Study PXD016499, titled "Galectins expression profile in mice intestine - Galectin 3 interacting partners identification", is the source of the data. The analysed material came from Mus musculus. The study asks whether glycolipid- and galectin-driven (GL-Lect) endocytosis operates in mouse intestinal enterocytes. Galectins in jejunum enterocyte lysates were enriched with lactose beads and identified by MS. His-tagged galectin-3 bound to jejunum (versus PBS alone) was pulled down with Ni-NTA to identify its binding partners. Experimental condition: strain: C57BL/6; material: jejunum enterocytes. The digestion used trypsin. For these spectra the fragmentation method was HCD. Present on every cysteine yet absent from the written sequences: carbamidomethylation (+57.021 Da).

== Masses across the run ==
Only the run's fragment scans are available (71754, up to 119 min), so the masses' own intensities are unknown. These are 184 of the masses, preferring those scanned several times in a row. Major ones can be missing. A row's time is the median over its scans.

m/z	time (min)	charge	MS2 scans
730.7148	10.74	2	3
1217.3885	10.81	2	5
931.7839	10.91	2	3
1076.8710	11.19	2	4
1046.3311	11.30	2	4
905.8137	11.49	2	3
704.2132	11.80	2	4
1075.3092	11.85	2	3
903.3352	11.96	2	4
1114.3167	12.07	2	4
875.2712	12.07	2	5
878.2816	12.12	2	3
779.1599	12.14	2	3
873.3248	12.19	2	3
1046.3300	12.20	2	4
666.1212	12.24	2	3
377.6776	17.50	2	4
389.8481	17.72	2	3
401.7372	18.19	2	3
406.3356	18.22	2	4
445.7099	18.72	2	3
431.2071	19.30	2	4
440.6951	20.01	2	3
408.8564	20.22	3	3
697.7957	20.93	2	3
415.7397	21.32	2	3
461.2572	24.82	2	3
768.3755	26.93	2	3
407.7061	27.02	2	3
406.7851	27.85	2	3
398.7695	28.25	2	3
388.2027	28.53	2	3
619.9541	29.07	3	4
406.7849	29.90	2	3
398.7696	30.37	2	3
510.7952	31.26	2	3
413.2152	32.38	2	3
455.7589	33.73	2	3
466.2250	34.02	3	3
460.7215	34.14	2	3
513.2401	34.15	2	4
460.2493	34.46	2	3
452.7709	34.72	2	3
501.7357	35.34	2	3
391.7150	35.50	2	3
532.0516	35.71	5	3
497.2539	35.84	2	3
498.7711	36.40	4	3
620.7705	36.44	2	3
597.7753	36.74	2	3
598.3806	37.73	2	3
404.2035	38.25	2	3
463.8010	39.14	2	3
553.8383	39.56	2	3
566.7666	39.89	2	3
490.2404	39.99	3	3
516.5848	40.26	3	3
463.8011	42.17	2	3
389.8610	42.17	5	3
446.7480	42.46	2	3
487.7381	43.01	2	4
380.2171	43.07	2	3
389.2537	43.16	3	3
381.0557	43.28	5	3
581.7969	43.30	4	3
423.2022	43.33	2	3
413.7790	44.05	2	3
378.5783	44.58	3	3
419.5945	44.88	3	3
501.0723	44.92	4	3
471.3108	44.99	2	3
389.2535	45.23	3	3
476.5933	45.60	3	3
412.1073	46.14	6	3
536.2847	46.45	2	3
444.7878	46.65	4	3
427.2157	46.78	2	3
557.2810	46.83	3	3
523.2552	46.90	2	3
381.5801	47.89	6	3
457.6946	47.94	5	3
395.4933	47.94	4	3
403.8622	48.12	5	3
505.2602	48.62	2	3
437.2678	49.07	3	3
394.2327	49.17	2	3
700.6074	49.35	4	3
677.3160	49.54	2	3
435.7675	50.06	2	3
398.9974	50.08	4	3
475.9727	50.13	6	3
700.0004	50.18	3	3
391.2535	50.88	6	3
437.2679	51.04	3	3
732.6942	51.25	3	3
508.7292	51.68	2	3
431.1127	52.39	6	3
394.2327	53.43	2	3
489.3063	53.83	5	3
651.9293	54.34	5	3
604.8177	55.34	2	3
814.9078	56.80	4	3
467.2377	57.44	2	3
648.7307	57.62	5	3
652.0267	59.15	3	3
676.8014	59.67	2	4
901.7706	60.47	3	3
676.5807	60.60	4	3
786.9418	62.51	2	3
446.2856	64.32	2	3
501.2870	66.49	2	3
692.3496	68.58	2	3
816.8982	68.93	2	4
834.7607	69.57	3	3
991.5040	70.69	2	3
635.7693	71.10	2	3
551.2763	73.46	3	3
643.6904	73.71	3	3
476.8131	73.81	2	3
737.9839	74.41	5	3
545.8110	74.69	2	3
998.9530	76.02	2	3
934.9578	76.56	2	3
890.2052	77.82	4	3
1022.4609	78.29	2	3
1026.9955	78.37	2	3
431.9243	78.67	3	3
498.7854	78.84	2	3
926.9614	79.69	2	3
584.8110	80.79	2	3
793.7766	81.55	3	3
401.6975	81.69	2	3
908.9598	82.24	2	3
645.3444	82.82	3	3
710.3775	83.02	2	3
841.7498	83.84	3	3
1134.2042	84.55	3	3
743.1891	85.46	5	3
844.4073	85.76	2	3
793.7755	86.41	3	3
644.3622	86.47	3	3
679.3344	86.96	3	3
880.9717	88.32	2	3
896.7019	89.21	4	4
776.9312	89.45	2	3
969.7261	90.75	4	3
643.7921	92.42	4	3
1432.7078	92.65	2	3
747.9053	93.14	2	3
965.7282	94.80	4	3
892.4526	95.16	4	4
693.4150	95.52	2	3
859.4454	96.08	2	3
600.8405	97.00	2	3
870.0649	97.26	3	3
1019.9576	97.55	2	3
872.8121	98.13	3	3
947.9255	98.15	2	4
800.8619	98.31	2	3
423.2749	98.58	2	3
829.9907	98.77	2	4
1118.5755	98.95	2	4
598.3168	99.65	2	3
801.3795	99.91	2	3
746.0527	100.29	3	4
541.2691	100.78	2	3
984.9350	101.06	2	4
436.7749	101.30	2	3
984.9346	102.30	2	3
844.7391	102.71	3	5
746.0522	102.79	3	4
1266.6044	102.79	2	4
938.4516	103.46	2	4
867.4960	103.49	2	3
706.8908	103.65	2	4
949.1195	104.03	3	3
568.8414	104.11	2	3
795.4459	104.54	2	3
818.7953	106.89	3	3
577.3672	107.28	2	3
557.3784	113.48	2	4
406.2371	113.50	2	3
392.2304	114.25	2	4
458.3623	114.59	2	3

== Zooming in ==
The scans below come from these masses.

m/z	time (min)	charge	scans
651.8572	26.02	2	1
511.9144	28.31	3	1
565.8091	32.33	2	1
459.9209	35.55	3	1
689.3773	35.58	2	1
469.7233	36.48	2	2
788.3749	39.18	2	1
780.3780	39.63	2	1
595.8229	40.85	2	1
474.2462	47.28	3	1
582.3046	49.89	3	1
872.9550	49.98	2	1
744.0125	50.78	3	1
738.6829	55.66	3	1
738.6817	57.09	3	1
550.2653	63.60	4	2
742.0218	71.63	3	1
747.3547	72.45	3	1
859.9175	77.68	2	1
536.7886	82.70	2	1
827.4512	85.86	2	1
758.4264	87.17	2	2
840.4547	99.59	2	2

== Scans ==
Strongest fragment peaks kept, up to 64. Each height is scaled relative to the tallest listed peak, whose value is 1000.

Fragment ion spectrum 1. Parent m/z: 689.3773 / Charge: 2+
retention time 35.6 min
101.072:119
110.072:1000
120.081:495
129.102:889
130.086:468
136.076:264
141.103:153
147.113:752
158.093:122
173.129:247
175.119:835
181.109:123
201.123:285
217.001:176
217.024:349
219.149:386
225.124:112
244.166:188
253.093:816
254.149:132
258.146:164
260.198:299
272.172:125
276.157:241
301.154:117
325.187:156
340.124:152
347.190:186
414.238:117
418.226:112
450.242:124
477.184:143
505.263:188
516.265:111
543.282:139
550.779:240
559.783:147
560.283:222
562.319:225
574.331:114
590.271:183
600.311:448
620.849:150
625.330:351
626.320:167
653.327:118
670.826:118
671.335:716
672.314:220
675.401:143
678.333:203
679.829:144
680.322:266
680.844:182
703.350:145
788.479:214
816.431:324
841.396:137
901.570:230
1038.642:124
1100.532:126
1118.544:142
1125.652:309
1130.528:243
Best match: HDSHLLITNSIK (prob. 99%)
Explained peaks: 147.113 -> y1 | 260.198 -> y2 | 562.319 -> y5 | 675.401 -> y6 | 788.479 -> y7 | 901.570 -> y8 | 1038.642 -> y9 | 1125.652 -> y10 | 620.849 -> y11^2+ | 253.093 -> b2 | 340.124 -> b3 | 477.184 -> b4 | 590.271 -> b5 | 703.350 -> b6 | 816.431 -> b7 | 516.265 -> b9^2+ | 1118.544 -> b10 | 559.783 -> b10^2+ | 129.102 -> y1-H2O | 130.086 -> y1-NH3 | 450.242 -> b8-H2O^2+ | 1100.532 -> b10-H2O | 550.779 -> b10-H2O^2+ | 110.072 -> immonium H

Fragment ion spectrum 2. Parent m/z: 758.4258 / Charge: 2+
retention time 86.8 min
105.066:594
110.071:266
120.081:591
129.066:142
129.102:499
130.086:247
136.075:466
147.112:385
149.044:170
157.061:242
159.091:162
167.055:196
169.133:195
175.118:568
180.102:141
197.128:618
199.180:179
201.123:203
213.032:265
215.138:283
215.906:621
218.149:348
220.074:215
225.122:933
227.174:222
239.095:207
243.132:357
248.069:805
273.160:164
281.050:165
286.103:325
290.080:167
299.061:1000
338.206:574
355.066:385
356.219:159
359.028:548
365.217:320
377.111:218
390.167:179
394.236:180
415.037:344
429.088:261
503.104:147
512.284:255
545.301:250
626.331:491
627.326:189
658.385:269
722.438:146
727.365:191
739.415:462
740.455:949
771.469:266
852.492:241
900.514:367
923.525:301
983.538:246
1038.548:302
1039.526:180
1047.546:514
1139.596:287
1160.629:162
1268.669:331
Best match: (ac)-TVLIM(ox)ELINNVAK (prob. 75%)
Explained peaks: 147.112 -> y1 | 218.149 -> y2 | 545.301 -> y5 | 658.385 -> y6 | 771.469 -> y7 | 900.514 -> y8 | 1047.546 -> y9 | 1160.629 -> y10 | 243.132 -> b2 | 356.219 -> b3 | 129.102 -> y1-H2O | 130.086 -> y1-NH3 | 201.123 -> y2-NH3 | 225.122 -> b2-H2O | 338.206 -> b3-H2O | 727.365 -> b6-H2O | 215.138 -> a2 | 390.167 -> internal IM(ox)E

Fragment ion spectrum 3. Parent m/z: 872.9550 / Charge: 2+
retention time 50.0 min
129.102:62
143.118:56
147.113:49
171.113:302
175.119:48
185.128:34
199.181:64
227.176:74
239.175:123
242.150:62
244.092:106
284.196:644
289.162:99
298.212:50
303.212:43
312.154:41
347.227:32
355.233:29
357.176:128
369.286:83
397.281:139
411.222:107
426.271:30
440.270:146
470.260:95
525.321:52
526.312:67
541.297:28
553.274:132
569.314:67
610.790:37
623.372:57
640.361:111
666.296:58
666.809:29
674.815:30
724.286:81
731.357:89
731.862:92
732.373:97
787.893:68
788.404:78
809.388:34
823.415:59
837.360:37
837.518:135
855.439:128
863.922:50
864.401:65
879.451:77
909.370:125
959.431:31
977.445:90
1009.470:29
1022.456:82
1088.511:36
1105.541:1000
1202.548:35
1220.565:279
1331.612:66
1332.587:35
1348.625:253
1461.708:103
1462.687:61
Best match: VALLQDPEFYEHRK (prob. 99%)
Explained peaks: 147.113 -> y1 | 303.212 -> y2 | 440.270 -> y3 | 569.314 -> y4 | 732.373 -> y5 | 879.451 -> y6 | 1105.541 -> y8 | 553.274 -> y8^2+ | 1220.565 -> y9 | 610.790 -> y9^2+ | 1348.625 -> y10 | 674.815 -> y10^2+ | 1461.708 -> y11 | 731.357 -> y11^2+ | 787.893 -> y12^2+ | 823.415 -> y13^2+ | 171.113 -> b2 | 284.196 -> b3 | 397.281 -> b4 | 640.361 -> b6 | 129.102 -> y1-H2O | 1088.511 -> y8-NH3 | 1202.548 -> y9-H2O | 1331.612 -> y10-NH3 | 666.296 -> y10-NH3^2+ | 143.118 -> a2 | 369.286 -> a4 | 185.128 -> internal AL | 199.181 -> internal LL-CO | 227.176 -> internal LL | 242.150 -> internal LQ | 244.092 -> internal QD | 298.212 -> internal ALL | 355.233 -> internal LLQ | 357.176 -> internal LQD | 426.271 -> internal ALLQ | 470.260 -> internal LLQD | 731.862 -> y11^2+ isotope

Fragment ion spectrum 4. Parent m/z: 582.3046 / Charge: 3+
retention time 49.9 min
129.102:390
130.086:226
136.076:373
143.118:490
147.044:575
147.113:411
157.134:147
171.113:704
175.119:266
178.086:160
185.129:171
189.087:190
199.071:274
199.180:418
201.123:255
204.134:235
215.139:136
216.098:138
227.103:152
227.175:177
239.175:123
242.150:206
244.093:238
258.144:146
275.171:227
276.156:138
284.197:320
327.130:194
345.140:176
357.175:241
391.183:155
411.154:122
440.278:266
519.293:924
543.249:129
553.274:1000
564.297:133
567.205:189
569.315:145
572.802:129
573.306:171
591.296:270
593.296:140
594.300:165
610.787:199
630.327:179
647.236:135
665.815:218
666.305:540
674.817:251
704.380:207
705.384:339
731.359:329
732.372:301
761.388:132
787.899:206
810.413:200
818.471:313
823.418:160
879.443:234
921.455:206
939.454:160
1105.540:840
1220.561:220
The same neutral mass as scan 3, in a different charge state and at about the same time. Recurring here: that scan's y8, y8^2+, y9, y9^2+, y10^2+, y11^2+, y12^2+ and y13^2+.
Best match: VALLQDPEFYEHRK (prob. 99%)
Explained peaks: 147.113 -> y1 | 569.315 -> y4 | 732.372 -> y5 | 879.443 -> y6 | 1105.540 -> y8 | 553.274 -> y8^2+ | 1220.561 -> y9 | 610.787 -> y9^2+ | 674.817 -> y10^2+ | 731.359 -> y11^2+ | 787.899 -> y12^2+ | 823.418 -> y13^2+ | 171.113 -> b2 | 284.197 -> b3 | 129.102 -> y1-H2O | 130.086 -> y1-NH3 | 276.156 -> y4-H2O^2+ | 665.815 -> y10-H2O^2+ | 666.305 -> y10-NH3^2+ | 143.118 -> a2 | 157.134 -> internal AL-CO | 185.129 -> internal AL | 199.180 -> internal LL-CO | 216.098 -> internal QD-CO | 227.103 -> internal PE | 227.175 -> internal LL | 242.150 -> internal LQ | 244.093 -> internal QD | 357.175 -> internal LQD | 136.076 -> immonium Y

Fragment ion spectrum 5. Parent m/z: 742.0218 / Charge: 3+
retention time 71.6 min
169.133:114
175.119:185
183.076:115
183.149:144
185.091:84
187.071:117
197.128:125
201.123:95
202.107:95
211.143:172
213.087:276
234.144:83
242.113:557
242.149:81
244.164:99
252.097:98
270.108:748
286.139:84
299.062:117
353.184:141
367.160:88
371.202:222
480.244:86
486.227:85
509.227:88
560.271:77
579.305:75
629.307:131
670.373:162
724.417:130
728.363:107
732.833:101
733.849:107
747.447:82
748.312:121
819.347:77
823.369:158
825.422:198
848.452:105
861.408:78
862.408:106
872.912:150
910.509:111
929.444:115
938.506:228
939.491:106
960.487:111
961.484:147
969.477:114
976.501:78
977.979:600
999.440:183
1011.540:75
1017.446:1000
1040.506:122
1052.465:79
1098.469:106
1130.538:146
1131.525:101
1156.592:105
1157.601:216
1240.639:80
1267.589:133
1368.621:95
Best match: (+26)-ENPLVNYTHLPTAMMDHSK (prob. 90%)
Explained peaks: 234.144 -> y2 | 371.202 -> y3 | 486.227 -> y4 | 748.312 -> y6 | 819.347 -> y7 | 1017.446 -> y9 | 509.227 -> y9^2+ | 1130.538 -> y10 | 1267.589 -> y11 | 1368.621 -> y12 | 823.369 -> y14^2+ | 872.912 -> y15^2+ | 929.444 -> y16^2+ | 977.979 -> y17^2+ | 270.108 -> b2 | 367.160 -> b3 | 480.244 -> b4 | 579.305 -> b5 | 999.440 -> y9-H2O | 969.477 -> y17-NH3^2+ | 252.097 -> b2-H2O | 861.408 -> b15-NH3^2+ | 242.113 -> a2 | 183.149 -> internal PL-CO | 211.143 -> internal PL

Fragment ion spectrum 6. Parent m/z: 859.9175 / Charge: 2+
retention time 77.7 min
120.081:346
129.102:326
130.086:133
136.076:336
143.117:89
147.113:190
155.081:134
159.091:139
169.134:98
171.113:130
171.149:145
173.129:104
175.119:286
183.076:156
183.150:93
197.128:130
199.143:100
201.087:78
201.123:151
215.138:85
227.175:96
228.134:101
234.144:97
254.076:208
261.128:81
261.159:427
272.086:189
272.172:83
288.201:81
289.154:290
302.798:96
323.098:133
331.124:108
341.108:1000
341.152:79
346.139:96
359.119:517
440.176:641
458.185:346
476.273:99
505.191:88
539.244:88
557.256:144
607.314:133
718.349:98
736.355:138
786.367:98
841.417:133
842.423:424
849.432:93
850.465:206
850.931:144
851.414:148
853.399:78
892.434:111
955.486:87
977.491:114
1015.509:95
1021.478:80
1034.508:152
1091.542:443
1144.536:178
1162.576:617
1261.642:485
Best match: (ac)-NDSVVAGGGAIEMELSK (prob. 85%)
Explained peaks: 147.113 -> y1 | 234.144 -> y2 | 476.273 -> y4 | 607.314 -> y5 | 736.355 -> y6 | 849.432 -> y7 | 977.491 -> y9 | 1034.508 -> y10 | 1091.542 -> y11 | 1162.576 -> y12 | 1261.642 -> y13 | 272.086 -> b2 | 359.119 -> b3 | 458.185 -> b4 | 557.256 -> b5 | 129.102 -> y1-H2O | 130.086 -> y1-NH3 | 718.349 -> y6-H2O | 254.076 -> b2-H2O | 341.108 -> b3-H2O | 440.176 -> b4-H2O | 539.244 -> b5-H2O | 331.124 -> a3 | 851.414 -> precursor-NH3^2+ | 143.117 -> internal VA-CO | 171.113 -> internal VA | 171.149 -> internal VV-CO | 173.129 -> internal LS-CO | 199.143 -> internal VV | 201.123 -> internal LS | 228.134 -> internal VAG

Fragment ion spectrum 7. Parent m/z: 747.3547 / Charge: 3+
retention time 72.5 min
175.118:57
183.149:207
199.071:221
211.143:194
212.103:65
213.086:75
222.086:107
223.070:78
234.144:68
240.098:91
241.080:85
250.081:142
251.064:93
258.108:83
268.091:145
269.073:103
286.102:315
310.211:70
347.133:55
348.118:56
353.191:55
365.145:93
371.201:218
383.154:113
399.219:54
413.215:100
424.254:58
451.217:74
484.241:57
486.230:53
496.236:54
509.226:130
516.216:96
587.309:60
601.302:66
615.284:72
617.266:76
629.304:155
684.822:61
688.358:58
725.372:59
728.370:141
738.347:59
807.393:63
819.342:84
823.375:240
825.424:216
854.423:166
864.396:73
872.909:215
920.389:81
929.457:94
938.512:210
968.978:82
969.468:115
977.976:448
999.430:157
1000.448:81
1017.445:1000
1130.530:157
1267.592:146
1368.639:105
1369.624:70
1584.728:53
Compared with scan 5, this peptide measures about 16.00 Da heavier. Shared peaks include that scan's y9^2+, y10, y11, y12, y14^2+, y15^2+, y16^2+ and y17^2+. Moved by the same mass: that scan's b2 to 286.102, b3 to 383.154, b4 to 496.236.
Best match: (ac)-ENPLVNYTHLPTAMMDHSK (prob. 85%)
Explained peaks: 234.144 -> y2 | 371.201 -> y3 | 486.230 -> y4 | 617.266 -> y5 | 819.342 -> y7 | 920.389 -> y8 | 1017.445 -> y9 | 509.226 -> y9^2+ | 1130.530 -> y10 | 1267.592 -> y11 | 1368.639 -> y12 | 684.822 -> y12^2+ | 823.375 -> y14^2+ | 872.909 -> y15^2+ | 929.457 -> y16^2+ | 977.976 -> y17^2+ | 286.102 -> b2 | 383.154 -> b3 | 496.236 -> b4 | 353.191 -> y3-H2O | 999.430 -> y9-H2O | 864.396 -> y15-NH3^2+ | 968.978 -> y17-H2O^2+ | 969.468 -> y17-NH3^2+ | 268.091 -> b2-H2O | 269.073 -> b2-NH3 | 365.145 -> b3-H2O | 258.108 -> a2 | 183.149 -> internal PL-CO | 211.143 -> internal PL | 212.103 -> internal NP | 310.211 -> internal PLV | 424.254 -> internal NPLV | 516.216 -> internal NYTH

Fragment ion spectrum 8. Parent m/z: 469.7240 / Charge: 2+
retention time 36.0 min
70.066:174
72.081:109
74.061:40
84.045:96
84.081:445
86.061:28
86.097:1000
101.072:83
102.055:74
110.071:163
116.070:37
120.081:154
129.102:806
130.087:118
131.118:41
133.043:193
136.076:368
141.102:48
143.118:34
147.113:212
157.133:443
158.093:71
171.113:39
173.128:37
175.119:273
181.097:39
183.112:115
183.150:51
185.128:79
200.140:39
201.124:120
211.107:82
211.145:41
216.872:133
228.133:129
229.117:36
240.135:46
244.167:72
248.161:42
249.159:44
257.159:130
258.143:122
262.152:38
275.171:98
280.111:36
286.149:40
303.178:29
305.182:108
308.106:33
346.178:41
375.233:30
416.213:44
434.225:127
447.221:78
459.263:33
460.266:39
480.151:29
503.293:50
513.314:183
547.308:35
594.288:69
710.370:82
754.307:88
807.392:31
Best match: ALCFGDQK (prob. 99%)
Explained peaks: 147.113 -> y1 | 275.171 -> y2 | 447.221 -> y4 | 594.288 -> y5 | 185.128 -> b2 | 129.102 -> y1-H2O | 130.087 -> y1-NH3 | 257.159 -> y2-H2O | 258.143 -> y2-NH3 | 157.133 -> a2 | 480.151 -> internal CFGD | 84.045 -> immonium Q-NH3 | 84.081 -> immonium K-NH3 | 86.097 -> immonium L/I | 101.072 -> immonium Q | 120.081 -> immonium F | 133.043 -> immonium C(cam)

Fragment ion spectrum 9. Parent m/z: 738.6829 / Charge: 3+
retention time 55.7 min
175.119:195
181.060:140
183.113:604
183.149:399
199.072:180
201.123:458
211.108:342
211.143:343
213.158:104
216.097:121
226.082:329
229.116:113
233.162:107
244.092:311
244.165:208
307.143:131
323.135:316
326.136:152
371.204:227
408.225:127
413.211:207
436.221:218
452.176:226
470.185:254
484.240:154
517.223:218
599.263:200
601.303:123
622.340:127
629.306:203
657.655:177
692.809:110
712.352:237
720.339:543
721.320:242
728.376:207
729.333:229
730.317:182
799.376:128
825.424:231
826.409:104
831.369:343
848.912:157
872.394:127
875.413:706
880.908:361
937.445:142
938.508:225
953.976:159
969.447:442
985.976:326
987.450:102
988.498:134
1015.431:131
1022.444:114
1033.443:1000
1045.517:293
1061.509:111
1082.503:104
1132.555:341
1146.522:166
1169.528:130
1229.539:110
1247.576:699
Best match: ENPLVNYTHLPTAM(ox)MDHSK (prob. 60%); else ENPLVNYTHLPTAMM(ox)DHSK (prob. 40%)
The doubt is over which residue is modified.
Explained peaks (best match): 371.204 -> y3 | 1033.443 -> y9 | 517.223 -> y9^2+ | 1146.522 -> y10 | 692.809 -> y12^2+ | 831.369 -> y14^2+ | 880.908 -> y15^2+ | 937.445 -> y16^2+ | 985.976 -> y17^2+ | 657.655 -> y17^3+ | 244.092 -> b2 | 799.376 -> b14^2+ | 599.263 -> y5-H2O | 969.447 -> y9-CH4SO | 1015.431 -> y9-H2O | 872.394 -> y15-NH3^2+ | 953.976 -> y17-CH4SO^2+ | 226.082 -> b2-H2O | 323.135 -> b3-H2O | 436.221 -> b4-H2O | 216.097 -> a2

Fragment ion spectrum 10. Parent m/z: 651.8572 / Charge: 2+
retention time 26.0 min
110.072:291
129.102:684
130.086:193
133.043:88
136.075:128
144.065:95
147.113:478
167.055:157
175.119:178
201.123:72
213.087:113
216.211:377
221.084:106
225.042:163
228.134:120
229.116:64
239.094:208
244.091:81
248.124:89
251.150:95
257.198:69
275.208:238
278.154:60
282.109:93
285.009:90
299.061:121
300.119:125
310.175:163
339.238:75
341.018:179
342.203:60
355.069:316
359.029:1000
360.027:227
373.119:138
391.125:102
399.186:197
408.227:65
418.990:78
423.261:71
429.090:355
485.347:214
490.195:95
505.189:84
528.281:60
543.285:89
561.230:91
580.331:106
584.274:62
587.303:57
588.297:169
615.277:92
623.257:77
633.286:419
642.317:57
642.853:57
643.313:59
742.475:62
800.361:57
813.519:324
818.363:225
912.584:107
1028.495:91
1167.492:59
Best match: (ac)-TSCVAKEPIKK (prob. 99%)
Explained peaks: 147.113 -> y1 | 275.208 -> y2 | 485.347 -> y4 | 742.475 -> y6 | 813.519 -> y7 | 912.584 -> y8 | 580.331 -> y10^2+ | 144.065 -> b1 | 391.125 -> b3 | 490.195 -> b4 | 561.230 -> b5 | 818.363 -> b7 | 1028.495 -> b9 | 129.102 -> y1-H2O | 130.086 -> y1-NH3 | 257.198 -> y2-H2O | 213.087 -> b2-H2O | 373.119 -> b3-H2O | 800.361 -> b7-H2O | 642.853 -> precursor-H2O^2+ | 339.238 -> internal PIK | 133.043 -> immonium C(cam)

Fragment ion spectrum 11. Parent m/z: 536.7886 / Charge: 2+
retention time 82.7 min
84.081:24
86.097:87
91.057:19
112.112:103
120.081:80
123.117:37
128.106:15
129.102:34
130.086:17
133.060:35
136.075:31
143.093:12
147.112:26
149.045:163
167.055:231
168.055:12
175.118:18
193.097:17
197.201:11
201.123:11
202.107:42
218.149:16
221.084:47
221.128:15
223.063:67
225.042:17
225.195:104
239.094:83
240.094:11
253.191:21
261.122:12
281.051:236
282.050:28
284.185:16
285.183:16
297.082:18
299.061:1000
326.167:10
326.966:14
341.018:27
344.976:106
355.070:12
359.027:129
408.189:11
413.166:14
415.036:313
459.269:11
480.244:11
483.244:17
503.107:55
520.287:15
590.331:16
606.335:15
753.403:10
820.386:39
Best match: (+26)-ILDDICVAK (prob. 40%)
Explained peaks: 147.112 -> y1 | 218.149 -> y2 | 590.331 -> y5 | 820.386 -> y7 | 253.191 -> b2 | 483.244 -> b4 | 129.102 -> y1-H2O | 130.086 -> y1-NH3 | 201.123 -> y2-NH3 | 112.112 -> a1 | 225.195 -> a2 | 84.081 -> immonium K-NH3 | 86.097 -> immonium L/I

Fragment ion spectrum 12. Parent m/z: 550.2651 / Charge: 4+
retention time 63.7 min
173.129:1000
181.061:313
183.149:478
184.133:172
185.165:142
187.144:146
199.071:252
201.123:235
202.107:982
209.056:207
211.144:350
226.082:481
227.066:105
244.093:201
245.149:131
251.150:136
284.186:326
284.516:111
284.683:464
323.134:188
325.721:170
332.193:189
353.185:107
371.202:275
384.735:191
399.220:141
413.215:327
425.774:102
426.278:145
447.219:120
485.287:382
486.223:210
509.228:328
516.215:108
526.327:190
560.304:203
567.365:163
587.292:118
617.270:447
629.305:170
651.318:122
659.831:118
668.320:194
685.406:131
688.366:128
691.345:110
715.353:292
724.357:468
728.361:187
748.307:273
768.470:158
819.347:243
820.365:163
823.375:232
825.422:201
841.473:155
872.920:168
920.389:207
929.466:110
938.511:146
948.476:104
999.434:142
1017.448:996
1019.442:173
Relative to scan 5, this peptide measures about 26.01 Da lighter. Recurring here: that scan's y3, y4, y6, y7, y9, y9^2+, y14^2+ and y15^2+. Shifted by that mass: scan 5's b2 to 244.093.
Best match: ENPLVNYTHLPTAMMDHSK (prob. 99%)
Explained peaks: 371.202 -> y3 | 486.223 -> y4 | 617.270 -> y5 | 748.307 -> y6 | 819.347 -> y7 | 920.389 -> y8 | 1017.448 -> y9 | 509.228 -> y9^2+ | 823.375 -> y14^2+ | 872.920 -> y15^2+ | 929.466 -> y16^2+ | 244.093 -> b2 | 999.434 -> y9-H2O | 226.082 -> b2-H2O | 227.066 -> b2-NH3 | 323.134 -> b3-H2O | 516.215 -> internal NYTH | 688.366 -> internal PLVNYT

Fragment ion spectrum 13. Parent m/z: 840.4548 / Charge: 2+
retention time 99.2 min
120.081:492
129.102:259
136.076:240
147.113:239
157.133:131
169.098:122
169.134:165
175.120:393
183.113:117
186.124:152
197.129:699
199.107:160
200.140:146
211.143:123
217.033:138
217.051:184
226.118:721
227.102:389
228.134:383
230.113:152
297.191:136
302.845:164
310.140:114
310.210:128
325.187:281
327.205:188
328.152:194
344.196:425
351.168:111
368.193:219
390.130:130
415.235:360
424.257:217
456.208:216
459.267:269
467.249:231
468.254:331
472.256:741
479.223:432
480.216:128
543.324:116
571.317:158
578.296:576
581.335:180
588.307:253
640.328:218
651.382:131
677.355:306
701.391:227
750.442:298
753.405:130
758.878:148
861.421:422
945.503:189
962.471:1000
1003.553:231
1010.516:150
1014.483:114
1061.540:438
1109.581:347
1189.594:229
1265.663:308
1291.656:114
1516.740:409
Best match: (+26)-LGFAGVVQEISFGTTK (prob. 90%)
Explained peaks: 147.113 -> y1 | 640.328 -> y6 | 753.405 -> y7 | 1010.516 -> y9 | 1109.581 -> y10 | 1265.663 -> y12 | 197.129 -> b2 | 344.196 -> b3 | 415.235 -> b4 | 472.256 -> b5 | 571.317 -> b6 | 129.102 -> y1-H2O | 1516.740 -> b15-NH3 | 169.134 -> a2 | 543.324 -> a6 | 228.134 -> internal AGV | 120.081 -> immonium F

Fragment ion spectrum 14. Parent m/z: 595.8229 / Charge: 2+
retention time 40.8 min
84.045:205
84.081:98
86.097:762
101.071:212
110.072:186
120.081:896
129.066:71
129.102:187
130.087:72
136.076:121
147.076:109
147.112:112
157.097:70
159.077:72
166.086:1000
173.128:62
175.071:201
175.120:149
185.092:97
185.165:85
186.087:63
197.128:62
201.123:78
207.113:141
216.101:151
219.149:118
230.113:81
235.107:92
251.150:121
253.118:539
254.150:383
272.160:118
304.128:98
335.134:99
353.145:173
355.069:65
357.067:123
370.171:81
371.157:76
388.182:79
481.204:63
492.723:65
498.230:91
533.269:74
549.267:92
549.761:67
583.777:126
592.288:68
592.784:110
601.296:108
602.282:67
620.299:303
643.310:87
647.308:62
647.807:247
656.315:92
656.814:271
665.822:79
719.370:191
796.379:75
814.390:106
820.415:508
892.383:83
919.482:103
Best match: GTLVTVSAESAR (prob. 99%)
Explained peaks: 175.120 -> y1 | 533.269 -> y5 | 620.299 -> y6 | 719.370 -> y7 | 820.415 -> y8 | 919.482 -> y9 | 159.077 -> b2 | 272.160 -> b3 | 602.282 -> y6-H2O | 254.150 -> b3-H2O | 84.045 -> immonium E-H2O | 86.097 -> immonium L/I

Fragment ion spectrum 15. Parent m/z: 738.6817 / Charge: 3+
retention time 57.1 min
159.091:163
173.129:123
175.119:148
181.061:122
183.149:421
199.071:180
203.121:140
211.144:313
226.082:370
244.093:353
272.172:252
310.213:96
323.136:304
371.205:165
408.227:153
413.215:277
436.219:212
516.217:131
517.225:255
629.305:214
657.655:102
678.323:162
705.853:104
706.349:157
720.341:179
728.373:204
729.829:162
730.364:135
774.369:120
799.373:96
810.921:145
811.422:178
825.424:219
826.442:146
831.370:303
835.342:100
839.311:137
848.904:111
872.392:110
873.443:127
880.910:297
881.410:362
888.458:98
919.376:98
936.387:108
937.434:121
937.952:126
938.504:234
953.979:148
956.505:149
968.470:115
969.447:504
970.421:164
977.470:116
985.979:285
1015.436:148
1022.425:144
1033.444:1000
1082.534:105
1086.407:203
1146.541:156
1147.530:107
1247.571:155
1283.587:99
Compared with scan 12, the neutral mass is about 15.99 Da heavier. Recurring here: that scan's b2 and y3. Shifted by that mass, divided by the ion's charge: scan 12's y7 to 835.342, y8 to 936.387, y9 to 1033.444, y9^2+ to 517.225, y14^2+ to 831.370.
Best match: ENPLVNYTHLPTAM(ox)MDHSK (prob. 55%); else ENPLVNYTHLPTAMM(ox)DHSK (prob. 45%)
The doubt is over which residue is modified.
Explained peaks (best match): 371.205 -> y3 | 835.342 -> y7 | 936.387 -> y8 | 1033.444 -> y9 | 517.225 -> y9^2+ | 1146.541 -> y10 | 1283.587 -> y11 | 831.370 -> y14^2+ | 880.910 -> y15^2+ | 937.434 -> y16^2+ | 985.979 -> y17^2+ | 657.655 -> y17^3+ | 244.093 -> b2 | 799.373 -> b14^2+ | 919.376 -> y8-NH3 | 969.447 -> y9-CH4SO | 1015.436 -> y9-H2O | 1082.534 -> y10-CH4SO | 848.904 -> y15-CH4SO^2+ | 872.392 -> y15-NH3^2+ | 953.979 -> y17-CH4SO^2+ | 977.470 -> y17-NH3^2+ | 226.082 -> b2-H2O | 323.136 -> b3-H2O | 436.219 -> b4-H2O | 310.213 -> internal PLV | 516.217 -> internal NYTH | 881.410 -> y15^2+ isotope

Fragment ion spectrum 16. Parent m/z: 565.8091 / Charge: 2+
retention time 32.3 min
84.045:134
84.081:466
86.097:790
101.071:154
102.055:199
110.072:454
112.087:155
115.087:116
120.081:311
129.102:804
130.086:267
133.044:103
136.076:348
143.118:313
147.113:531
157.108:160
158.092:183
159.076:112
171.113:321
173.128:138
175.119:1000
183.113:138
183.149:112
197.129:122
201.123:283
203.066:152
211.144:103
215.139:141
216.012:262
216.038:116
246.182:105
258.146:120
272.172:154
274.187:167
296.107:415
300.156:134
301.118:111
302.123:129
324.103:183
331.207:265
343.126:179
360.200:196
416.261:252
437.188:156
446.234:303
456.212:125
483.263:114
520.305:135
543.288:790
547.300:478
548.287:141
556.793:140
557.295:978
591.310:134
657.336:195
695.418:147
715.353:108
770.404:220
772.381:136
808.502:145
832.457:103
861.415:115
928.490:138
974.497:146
Best match: RICVGEGLAR (prob. 95%)
Explained peaks: 175.119 -> y1 | 416.261 -> y4 | 861.415 -> y8 | 974.497 -> y9 | 715.353 -> b6 | 772.381 -> b7 | 157.108 -> y1-H2O | 158.092 -> y1-NH3 | 556.793 -> precursor-H2O^2+ | 557.295 -> precursor-NH3^2+ | 300.156 -> internal EGL | 84.045 -> immonium E-H2O | 86.097 -> immonium L/I | 102.055 -> immonium E | 112.087 -> immonium R-NH3 | 133.044 -> immonium C(cam)

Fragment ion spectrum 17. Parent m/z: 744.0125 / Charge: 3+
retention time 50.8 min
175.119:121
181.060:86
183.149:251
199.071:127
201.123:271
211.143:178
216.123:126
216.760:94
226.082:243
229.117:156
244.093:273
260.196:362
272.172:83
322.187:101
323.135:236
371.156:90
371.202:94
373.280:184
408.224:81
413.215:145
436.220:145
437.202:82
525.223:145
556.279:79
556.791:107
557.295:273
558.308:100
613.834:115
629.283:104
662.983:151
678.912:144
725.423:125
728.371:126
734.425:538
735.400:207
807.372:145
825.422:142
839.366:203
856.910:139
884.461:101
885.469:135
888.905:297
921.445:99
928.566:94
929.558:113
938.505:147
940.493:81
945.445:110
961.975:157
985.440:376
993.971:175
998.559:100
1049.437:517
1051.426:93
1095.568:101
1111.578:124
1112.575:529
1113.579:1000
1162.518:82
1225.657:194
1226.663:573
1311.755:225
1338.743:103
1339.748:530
Relative to scan 12, this peptide measures about 31.98 Da heavier. Shared peaks include scan 12's b2 and y3. Shifted by that mass, divided by the ion's charge: scan 12's y9 to 1049.437, y9^2+ to 525.223, y14^2+ to 839.366, y15^2+ to 888.905, y16^2+ to 945.445.
Best match: ENPLVNYTHLPTAM(ox)M(ox)DHSK (prob. 90%)
Explained peaks: 371.202 -> y3 | 1049.437 -> y9 | 525.223 -> y9^2+ | 1162.518 -> y10 | 839.366 -> y14^2+ | 888.905 -> y15^2+ | 945.445 -> y16^2+ | 993.971 -> y17^2+ | 662.983 -> y17^3+ | 244.093 -> b2 | 985.440 -> y9-CH4SO | 807.372 -> y14-CH4SO^2+ | 856.910 -> y15-CH4SO^2+ | 961.975 -> y17-CH4SO^2+ | 226.082 -> b2-H2O | 323.135 -> b3-H2O | 436.220 -> b4-H2O | 437.202 -> b4-NH3

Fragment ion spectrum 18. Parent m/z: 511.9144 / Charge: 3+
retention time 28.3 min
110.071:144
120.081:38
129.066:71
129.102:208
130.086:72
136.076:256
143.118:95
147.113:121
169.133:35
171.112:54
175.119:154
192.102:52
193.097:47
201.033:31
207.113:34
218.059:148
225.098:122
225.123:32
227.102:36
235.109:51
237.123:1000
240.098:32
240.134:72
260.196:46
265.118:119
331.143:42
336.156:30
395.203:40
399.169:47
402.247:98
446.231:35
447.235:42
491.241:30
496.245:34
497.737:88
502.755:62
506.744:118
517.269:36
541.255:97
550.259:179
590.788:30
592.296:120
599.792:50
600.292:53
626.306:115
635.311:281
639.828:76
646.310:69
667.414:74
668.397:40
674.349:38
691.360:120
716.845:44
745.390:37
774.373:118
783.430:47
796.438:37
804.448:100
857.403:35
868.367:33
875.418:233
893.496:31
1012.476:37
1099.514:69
Best match: TYAVSHTQEDLNR (prob. 99%)
Explained peaks: 175.119 -> y1 | 402.247 -> y3 | 517.269 -> y4 | 646.310 -> y5 | 774.373 -> y6 | 875.418 -> y7 | 1012.476 -> y8 | 506.744 -> y8^2+ | 1099.514 -> y9 | 550.259 -> y9^2+ | 599.792 -> y10^2+ | 635.311 -> y11^2+ | 716.845 -> y12^2+ | 265.118 -> b2 | 336.156 -> b3 | 857.403 -> y7-H2O | 497.737 -> y8-H2O^2+ | 541.255 -> y9-H2O^2+ | 590.788 -> y10-H2O^2+ | 626.306 -> y11-H2O^2+ | 237.123 -> a2 | 143.118 -> internal AV-CO | 171.112 -> internal AV | 207.113 -> internal YA-CO | 225.098 -> internal SH | 235.109 -> internal YA | 395.203 -> internal AVSH | 110.071 -> immonium H | 136.076 -> immonium Y | 600.292 -> y10^2+ isotope

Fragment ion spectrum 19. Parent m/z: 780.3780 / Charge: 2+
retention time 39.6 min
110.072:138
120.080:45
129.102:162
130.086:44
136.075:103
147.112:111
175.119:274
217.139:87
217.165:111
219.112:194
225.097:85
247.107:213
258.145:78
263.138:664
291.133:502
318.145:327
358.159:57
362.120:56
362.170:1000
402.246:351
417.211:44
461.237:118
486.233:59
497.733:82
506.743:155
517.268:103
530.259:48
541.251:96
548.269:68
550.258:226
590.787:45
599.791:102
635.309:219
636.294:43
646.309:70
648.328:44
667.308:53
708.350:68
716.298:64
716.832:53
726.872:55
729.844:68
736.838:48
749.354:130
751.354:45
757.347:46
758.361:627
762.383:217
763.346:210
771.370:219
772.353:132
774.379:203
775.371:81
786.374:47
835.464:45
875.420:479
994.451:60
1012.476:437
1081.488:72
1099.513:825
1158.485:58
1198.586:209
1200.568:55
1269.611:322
Compared with scan 18, the neutral mass is about 26.02 Da heavier. Shared peaks include that scan's y7, y8, y8^2+, y9, y9^2+, y10^2+, y11^2+ and y12^2+. Shifted by that mass: scan 18's b2 to 291.133, b3 to 362.170.
Best match: (+26)-TYAVSHTQEDLNR (prob. 70%)
Explained peaks: 175.119 -> y1 | 402.246 -> y3 | 517.268 -> y4 | 646.309 -> y5 | 774.379 -> y6 | 875.420 -> y7 | 1012.476 -> y8 | 506.743 -> y8^2+ | 1099.513 -> y9 | 550.258 -> y9^2+ | 1198.586 -> y10 | 599.791 -> y10^2+ | 1269.611 -> y11 | 635.309 -> y11^2+ | 716.832 -> y12^2+ | 291.133 -> b2 | 362.170 -> b3 | 461.237 -> b4 | 548.269 -> b5 | 786.374 -> b7 | 1158.485 -> b10 | 636.294 -> b11^2+ | 757.347 -> y6-NH3 | 994.451 -> y8-H2O | 497.733 -> y8-H2O^2+ | 1081.488 -> y9-H2O | 541.251 -> y9-H2O^2+ | 590.787 -> y10-H2O^2+ | 530.259 -> b5-H2O | 667.308 -> b6-H2O | 263.138 -> a2 | 771.370 -> precursor-H2O^2+ | 225.097 -> internal SH | 258.145 -> internal AVS | 358.159 -> internal EDL | 110.072 -> immonium H | 136.075 -> immonium Y

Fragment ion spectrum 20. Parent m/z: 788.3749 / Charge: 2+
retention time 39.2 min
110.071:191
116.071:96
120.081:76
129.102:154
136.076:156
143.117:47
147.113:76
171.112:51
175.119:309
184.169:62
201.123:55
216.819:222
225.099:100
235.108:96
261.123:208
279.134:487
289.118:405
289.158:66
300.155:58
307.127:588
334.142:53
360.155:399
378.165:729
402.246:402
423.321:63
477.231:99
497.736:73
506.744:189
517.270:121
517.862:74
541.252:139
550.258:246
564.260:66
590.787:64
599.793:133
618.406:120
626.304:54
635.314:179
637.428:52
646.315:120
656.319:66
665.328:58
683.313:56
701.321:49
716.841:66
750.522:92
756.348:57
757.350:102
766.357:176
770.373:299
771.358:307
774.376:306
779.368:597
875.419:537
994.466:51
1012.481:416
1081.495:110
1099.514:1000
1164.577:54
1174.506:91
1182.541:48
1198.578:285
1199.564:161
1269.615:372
Relative to scan 18, the neutral mass is about 42.01 Da heavier. The peaks in common include scan 18's y7, y8, y8^2+, y9, y9^2+, y10^2+, y11^2+ and y12^2+. Shifted by that mass: that scan's b2 to 307.127, b3 to 378.165.
Best match: (ac)-TYAVSHTQEDLNR (prob. 85%)
Explained peaks: 175.119 -> y1 | 289.158 -> y2 | 402.246 -> y3 | 517.270 -> y4 | 646.315 -> y5 | 774.376 -> y6 | 875.419 -> y7 | 1012.481 -> y8 | 506.744 -> y8^2+ | 1099.514 -> y9 | 550.258 -> y9^2+ | 1198.578 -> y10 | 599.793 -> y10^2+ | 1269.615 -> y11 | 635.314 -> y11^2+ | 716.841 -> y12^2+ | 307.127 -> b2 | 378.165 -> b3 | 477.231 -> b4 | 564.260 -> b5 | 701.321 -> b6 | 1174.506 -> b10 | 757.350 -> y6-NH3 | 994.466 -> y8-H2O | 497.736 -> y8-H2O^2+ | 1081.495 -> y9-H2O | 541.252 -> y9-H2O^2+ | 590.787 -> y10-H2O^2+ | 626.304 -> y11-H2O^2+ | 289.118 -> b2-H2O | 360.155 -> b3-H2O | 683.313 -> b6-H2O | 116.071 -> a1 | 279.134 -> a2 | 779.368 -> precursor-H2O^2+ | 143.117 -> internal AV-CO | 171.112 -> internal AV | 225.099 -> internal SH | 235.108 -> internal YA | 110.071 -> immonium H | 136.076 -> immonium Y

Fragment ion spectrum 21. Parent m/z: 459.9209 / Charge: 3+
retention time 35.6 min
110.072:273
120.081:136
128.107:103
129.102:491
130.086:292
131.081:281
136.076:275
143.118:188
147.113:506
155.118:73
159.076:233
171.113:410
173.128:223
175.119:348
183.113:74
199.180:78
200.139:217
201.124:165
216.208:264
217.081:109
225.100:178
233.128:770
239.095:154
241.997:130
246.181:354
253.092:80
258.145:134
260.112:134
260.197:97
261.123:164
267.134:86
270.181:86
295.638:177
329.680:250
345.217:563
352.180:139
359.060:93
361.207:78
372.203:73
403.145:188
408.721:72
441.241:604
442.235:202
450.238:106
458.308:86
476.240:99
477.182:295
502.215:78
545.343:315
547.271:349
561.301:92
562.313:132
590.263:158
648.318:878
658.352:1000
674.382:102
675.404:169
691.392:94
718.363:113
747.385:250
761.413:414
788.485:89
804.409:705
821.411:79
Same neutral mass as scan 1, at another charge and at about the same time. The peaks in common include that scan's b2, b4, b5, y1, y2, y5, y6 and y7.
Best match: HDSHLLITNSIK (prob. 99%)
Explained peaks: 147.113 -> y1 | 260.197 -> y2 | 562.313 -> y5 | 675.404 -> y6 | 788.485 -> y7 | 253.092 -> b2 | 477.182 -> b4 | 239.095 -> b4^2+ | 590.263 -> b5 | 295.638 -> b5^2+ | 352.180 -> b6^2+ | 408.721 -> b7^2+ | 129.102 -> y1-H2O | 130.086 -> y1-NH3 | 450.238 -> b8-H2O^2+ | 225.100 -> a2 | 110.072 -> immonium H

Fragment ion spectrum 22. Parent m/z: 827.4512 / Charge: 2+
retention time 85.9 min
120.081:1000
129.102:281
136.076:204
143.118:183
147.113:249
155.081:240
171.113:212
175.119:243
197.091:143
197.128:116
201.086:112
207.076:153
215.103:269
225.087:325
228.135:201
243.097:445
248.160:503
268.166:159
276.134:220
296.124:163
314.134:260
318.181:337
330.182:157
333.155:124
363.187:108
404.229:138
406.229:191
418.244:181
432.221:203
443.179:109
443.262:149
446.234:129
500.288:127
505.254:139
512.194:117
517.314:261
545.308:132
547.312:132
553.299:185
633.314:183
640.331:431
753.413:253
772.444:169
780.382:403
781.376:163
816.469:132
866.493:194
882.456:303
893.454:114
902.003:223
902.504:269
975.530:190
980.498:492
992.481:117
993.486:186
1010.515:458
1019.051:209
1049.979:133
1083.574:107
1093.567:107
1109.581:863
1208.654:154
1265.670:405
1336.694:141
Compared with scan 13, the neutral mass is about 26.01 Da lighter. Recurring here: that scan's y1, y6, y7, y9, y10 and y12. Shifted by that mass: scan 13's b3 to 318.181, b6 to 545.308.
Best match: LGFAGVVQEISFGTTK (prob. 90%)
Explained peaks: 147.113 -> y1 | 248.160 -> y2 | 406.229 -> y4 | 553.299 -> y5 | 640.331 -> y6 | 753.413 -> y7 | 882.456 -> y8 | 1010.515 -> y9 | 1109.581 -> y10 | 1208.654 -> y11 | 1265.670 -> y12 | 171.113 -> b2 | 318.181 -> b3 | 446.234 -> b5 | 545.308 -> b6 | 129.102 -> y1-H2O | 993.486 -> y9-NH3 | 1083.574 -> b11-H2O | 143.118 -> a2 | 418.244 -> a5 | 517.314 -> a6 | 228.135 -> internal VQ | 276.134 -> internal GFA | 333.155 -> internal GFAG | 120.081 -> immonium F

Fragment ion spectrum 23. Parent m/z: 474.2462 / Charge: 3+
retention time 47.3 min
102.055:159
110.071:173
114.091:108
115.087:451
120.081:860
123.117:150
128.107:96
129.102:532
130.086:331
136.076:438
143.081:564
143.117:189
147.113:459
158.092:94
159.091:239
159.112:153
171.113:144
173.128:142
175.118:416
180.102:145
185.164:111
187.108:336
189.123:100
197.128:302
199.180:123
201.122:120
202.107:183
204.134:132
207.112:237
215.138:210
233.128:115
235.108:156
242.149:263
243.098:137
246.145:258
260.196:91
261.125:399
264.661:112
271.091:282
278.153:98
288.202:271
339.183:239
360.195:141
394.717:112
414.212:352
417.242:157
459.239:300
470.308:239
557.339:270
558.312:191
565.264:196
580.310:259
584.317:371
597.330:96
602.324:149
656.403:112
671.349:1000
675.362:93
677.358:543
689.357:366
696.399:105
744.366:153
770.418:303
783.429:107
Best match: KGICVADPYEIR (prob. 99%)
Explained peaks: 175.118 -> y1 | 288.202 -> y2 | 417.242 -> y3 | 580.310 -> y4 | 677.358 -> y5 | 339.183 -> y5^2+ | 459.239 -> b4 | 558.312 -> b5 | 744.366 -> b7 | 158.092 -> y1-NH3 | 102.055 -> immonium E | 136.076 -> immonium Y

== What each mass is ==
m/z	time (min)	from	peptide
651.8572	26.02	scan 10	(ac)-TSCVAKEPIKK
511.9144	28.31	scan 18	TYAVSHTQEDLNR
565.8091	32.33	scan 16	RICVGEGLAR
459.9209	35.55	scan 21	HDSHLLITNSIK
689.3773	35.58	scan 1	HDSHLLITNSIK
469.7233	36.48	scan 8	ALCFGDQK
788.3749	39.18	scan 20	(ac)-TYAVSHTQEDLNR
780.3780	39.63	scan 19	(+26)-TYAVSHTQEDLNR (uncertain)
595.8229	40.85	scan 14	GTLVTVSAESAR
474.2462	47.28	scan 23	KGICVADPYEIR
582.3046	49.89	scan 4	VALLQDPEFYEHRK
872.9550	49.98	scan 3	VALLQDPEFYEHRK
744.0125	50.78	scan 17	ENPLVNYTHLPTAM(ox)M(ox)DHSK
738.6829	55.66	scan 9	ENPLVNYTHLPTAM(ox)MDHSK (site uncertain)
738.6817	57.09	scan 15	ENPLVNYTHLPTAM(ox)MDHSK (site uncertain)
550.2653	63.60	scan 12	ENPLVNYTHLPTAMMDHSK
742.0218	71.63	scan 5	(+26)-ENPLVNYTHLPTAMMDHSK
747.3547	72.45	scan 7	(ac)-ENPLVNYTHLPTAMMDHSK
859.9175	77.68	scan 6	(ac)-NDSVVAGGGAIEMELSK
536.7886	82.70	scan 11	(+26)-ILDDICVAK (only a guess)
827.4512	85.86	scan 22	LGFAGVVQEISFGTTK
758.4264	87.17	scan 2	(ac)-TVLIM(ox)ELINNVAK (uncertain)
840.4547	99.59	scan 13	(+26)-LGFAGVVQEISFGTTK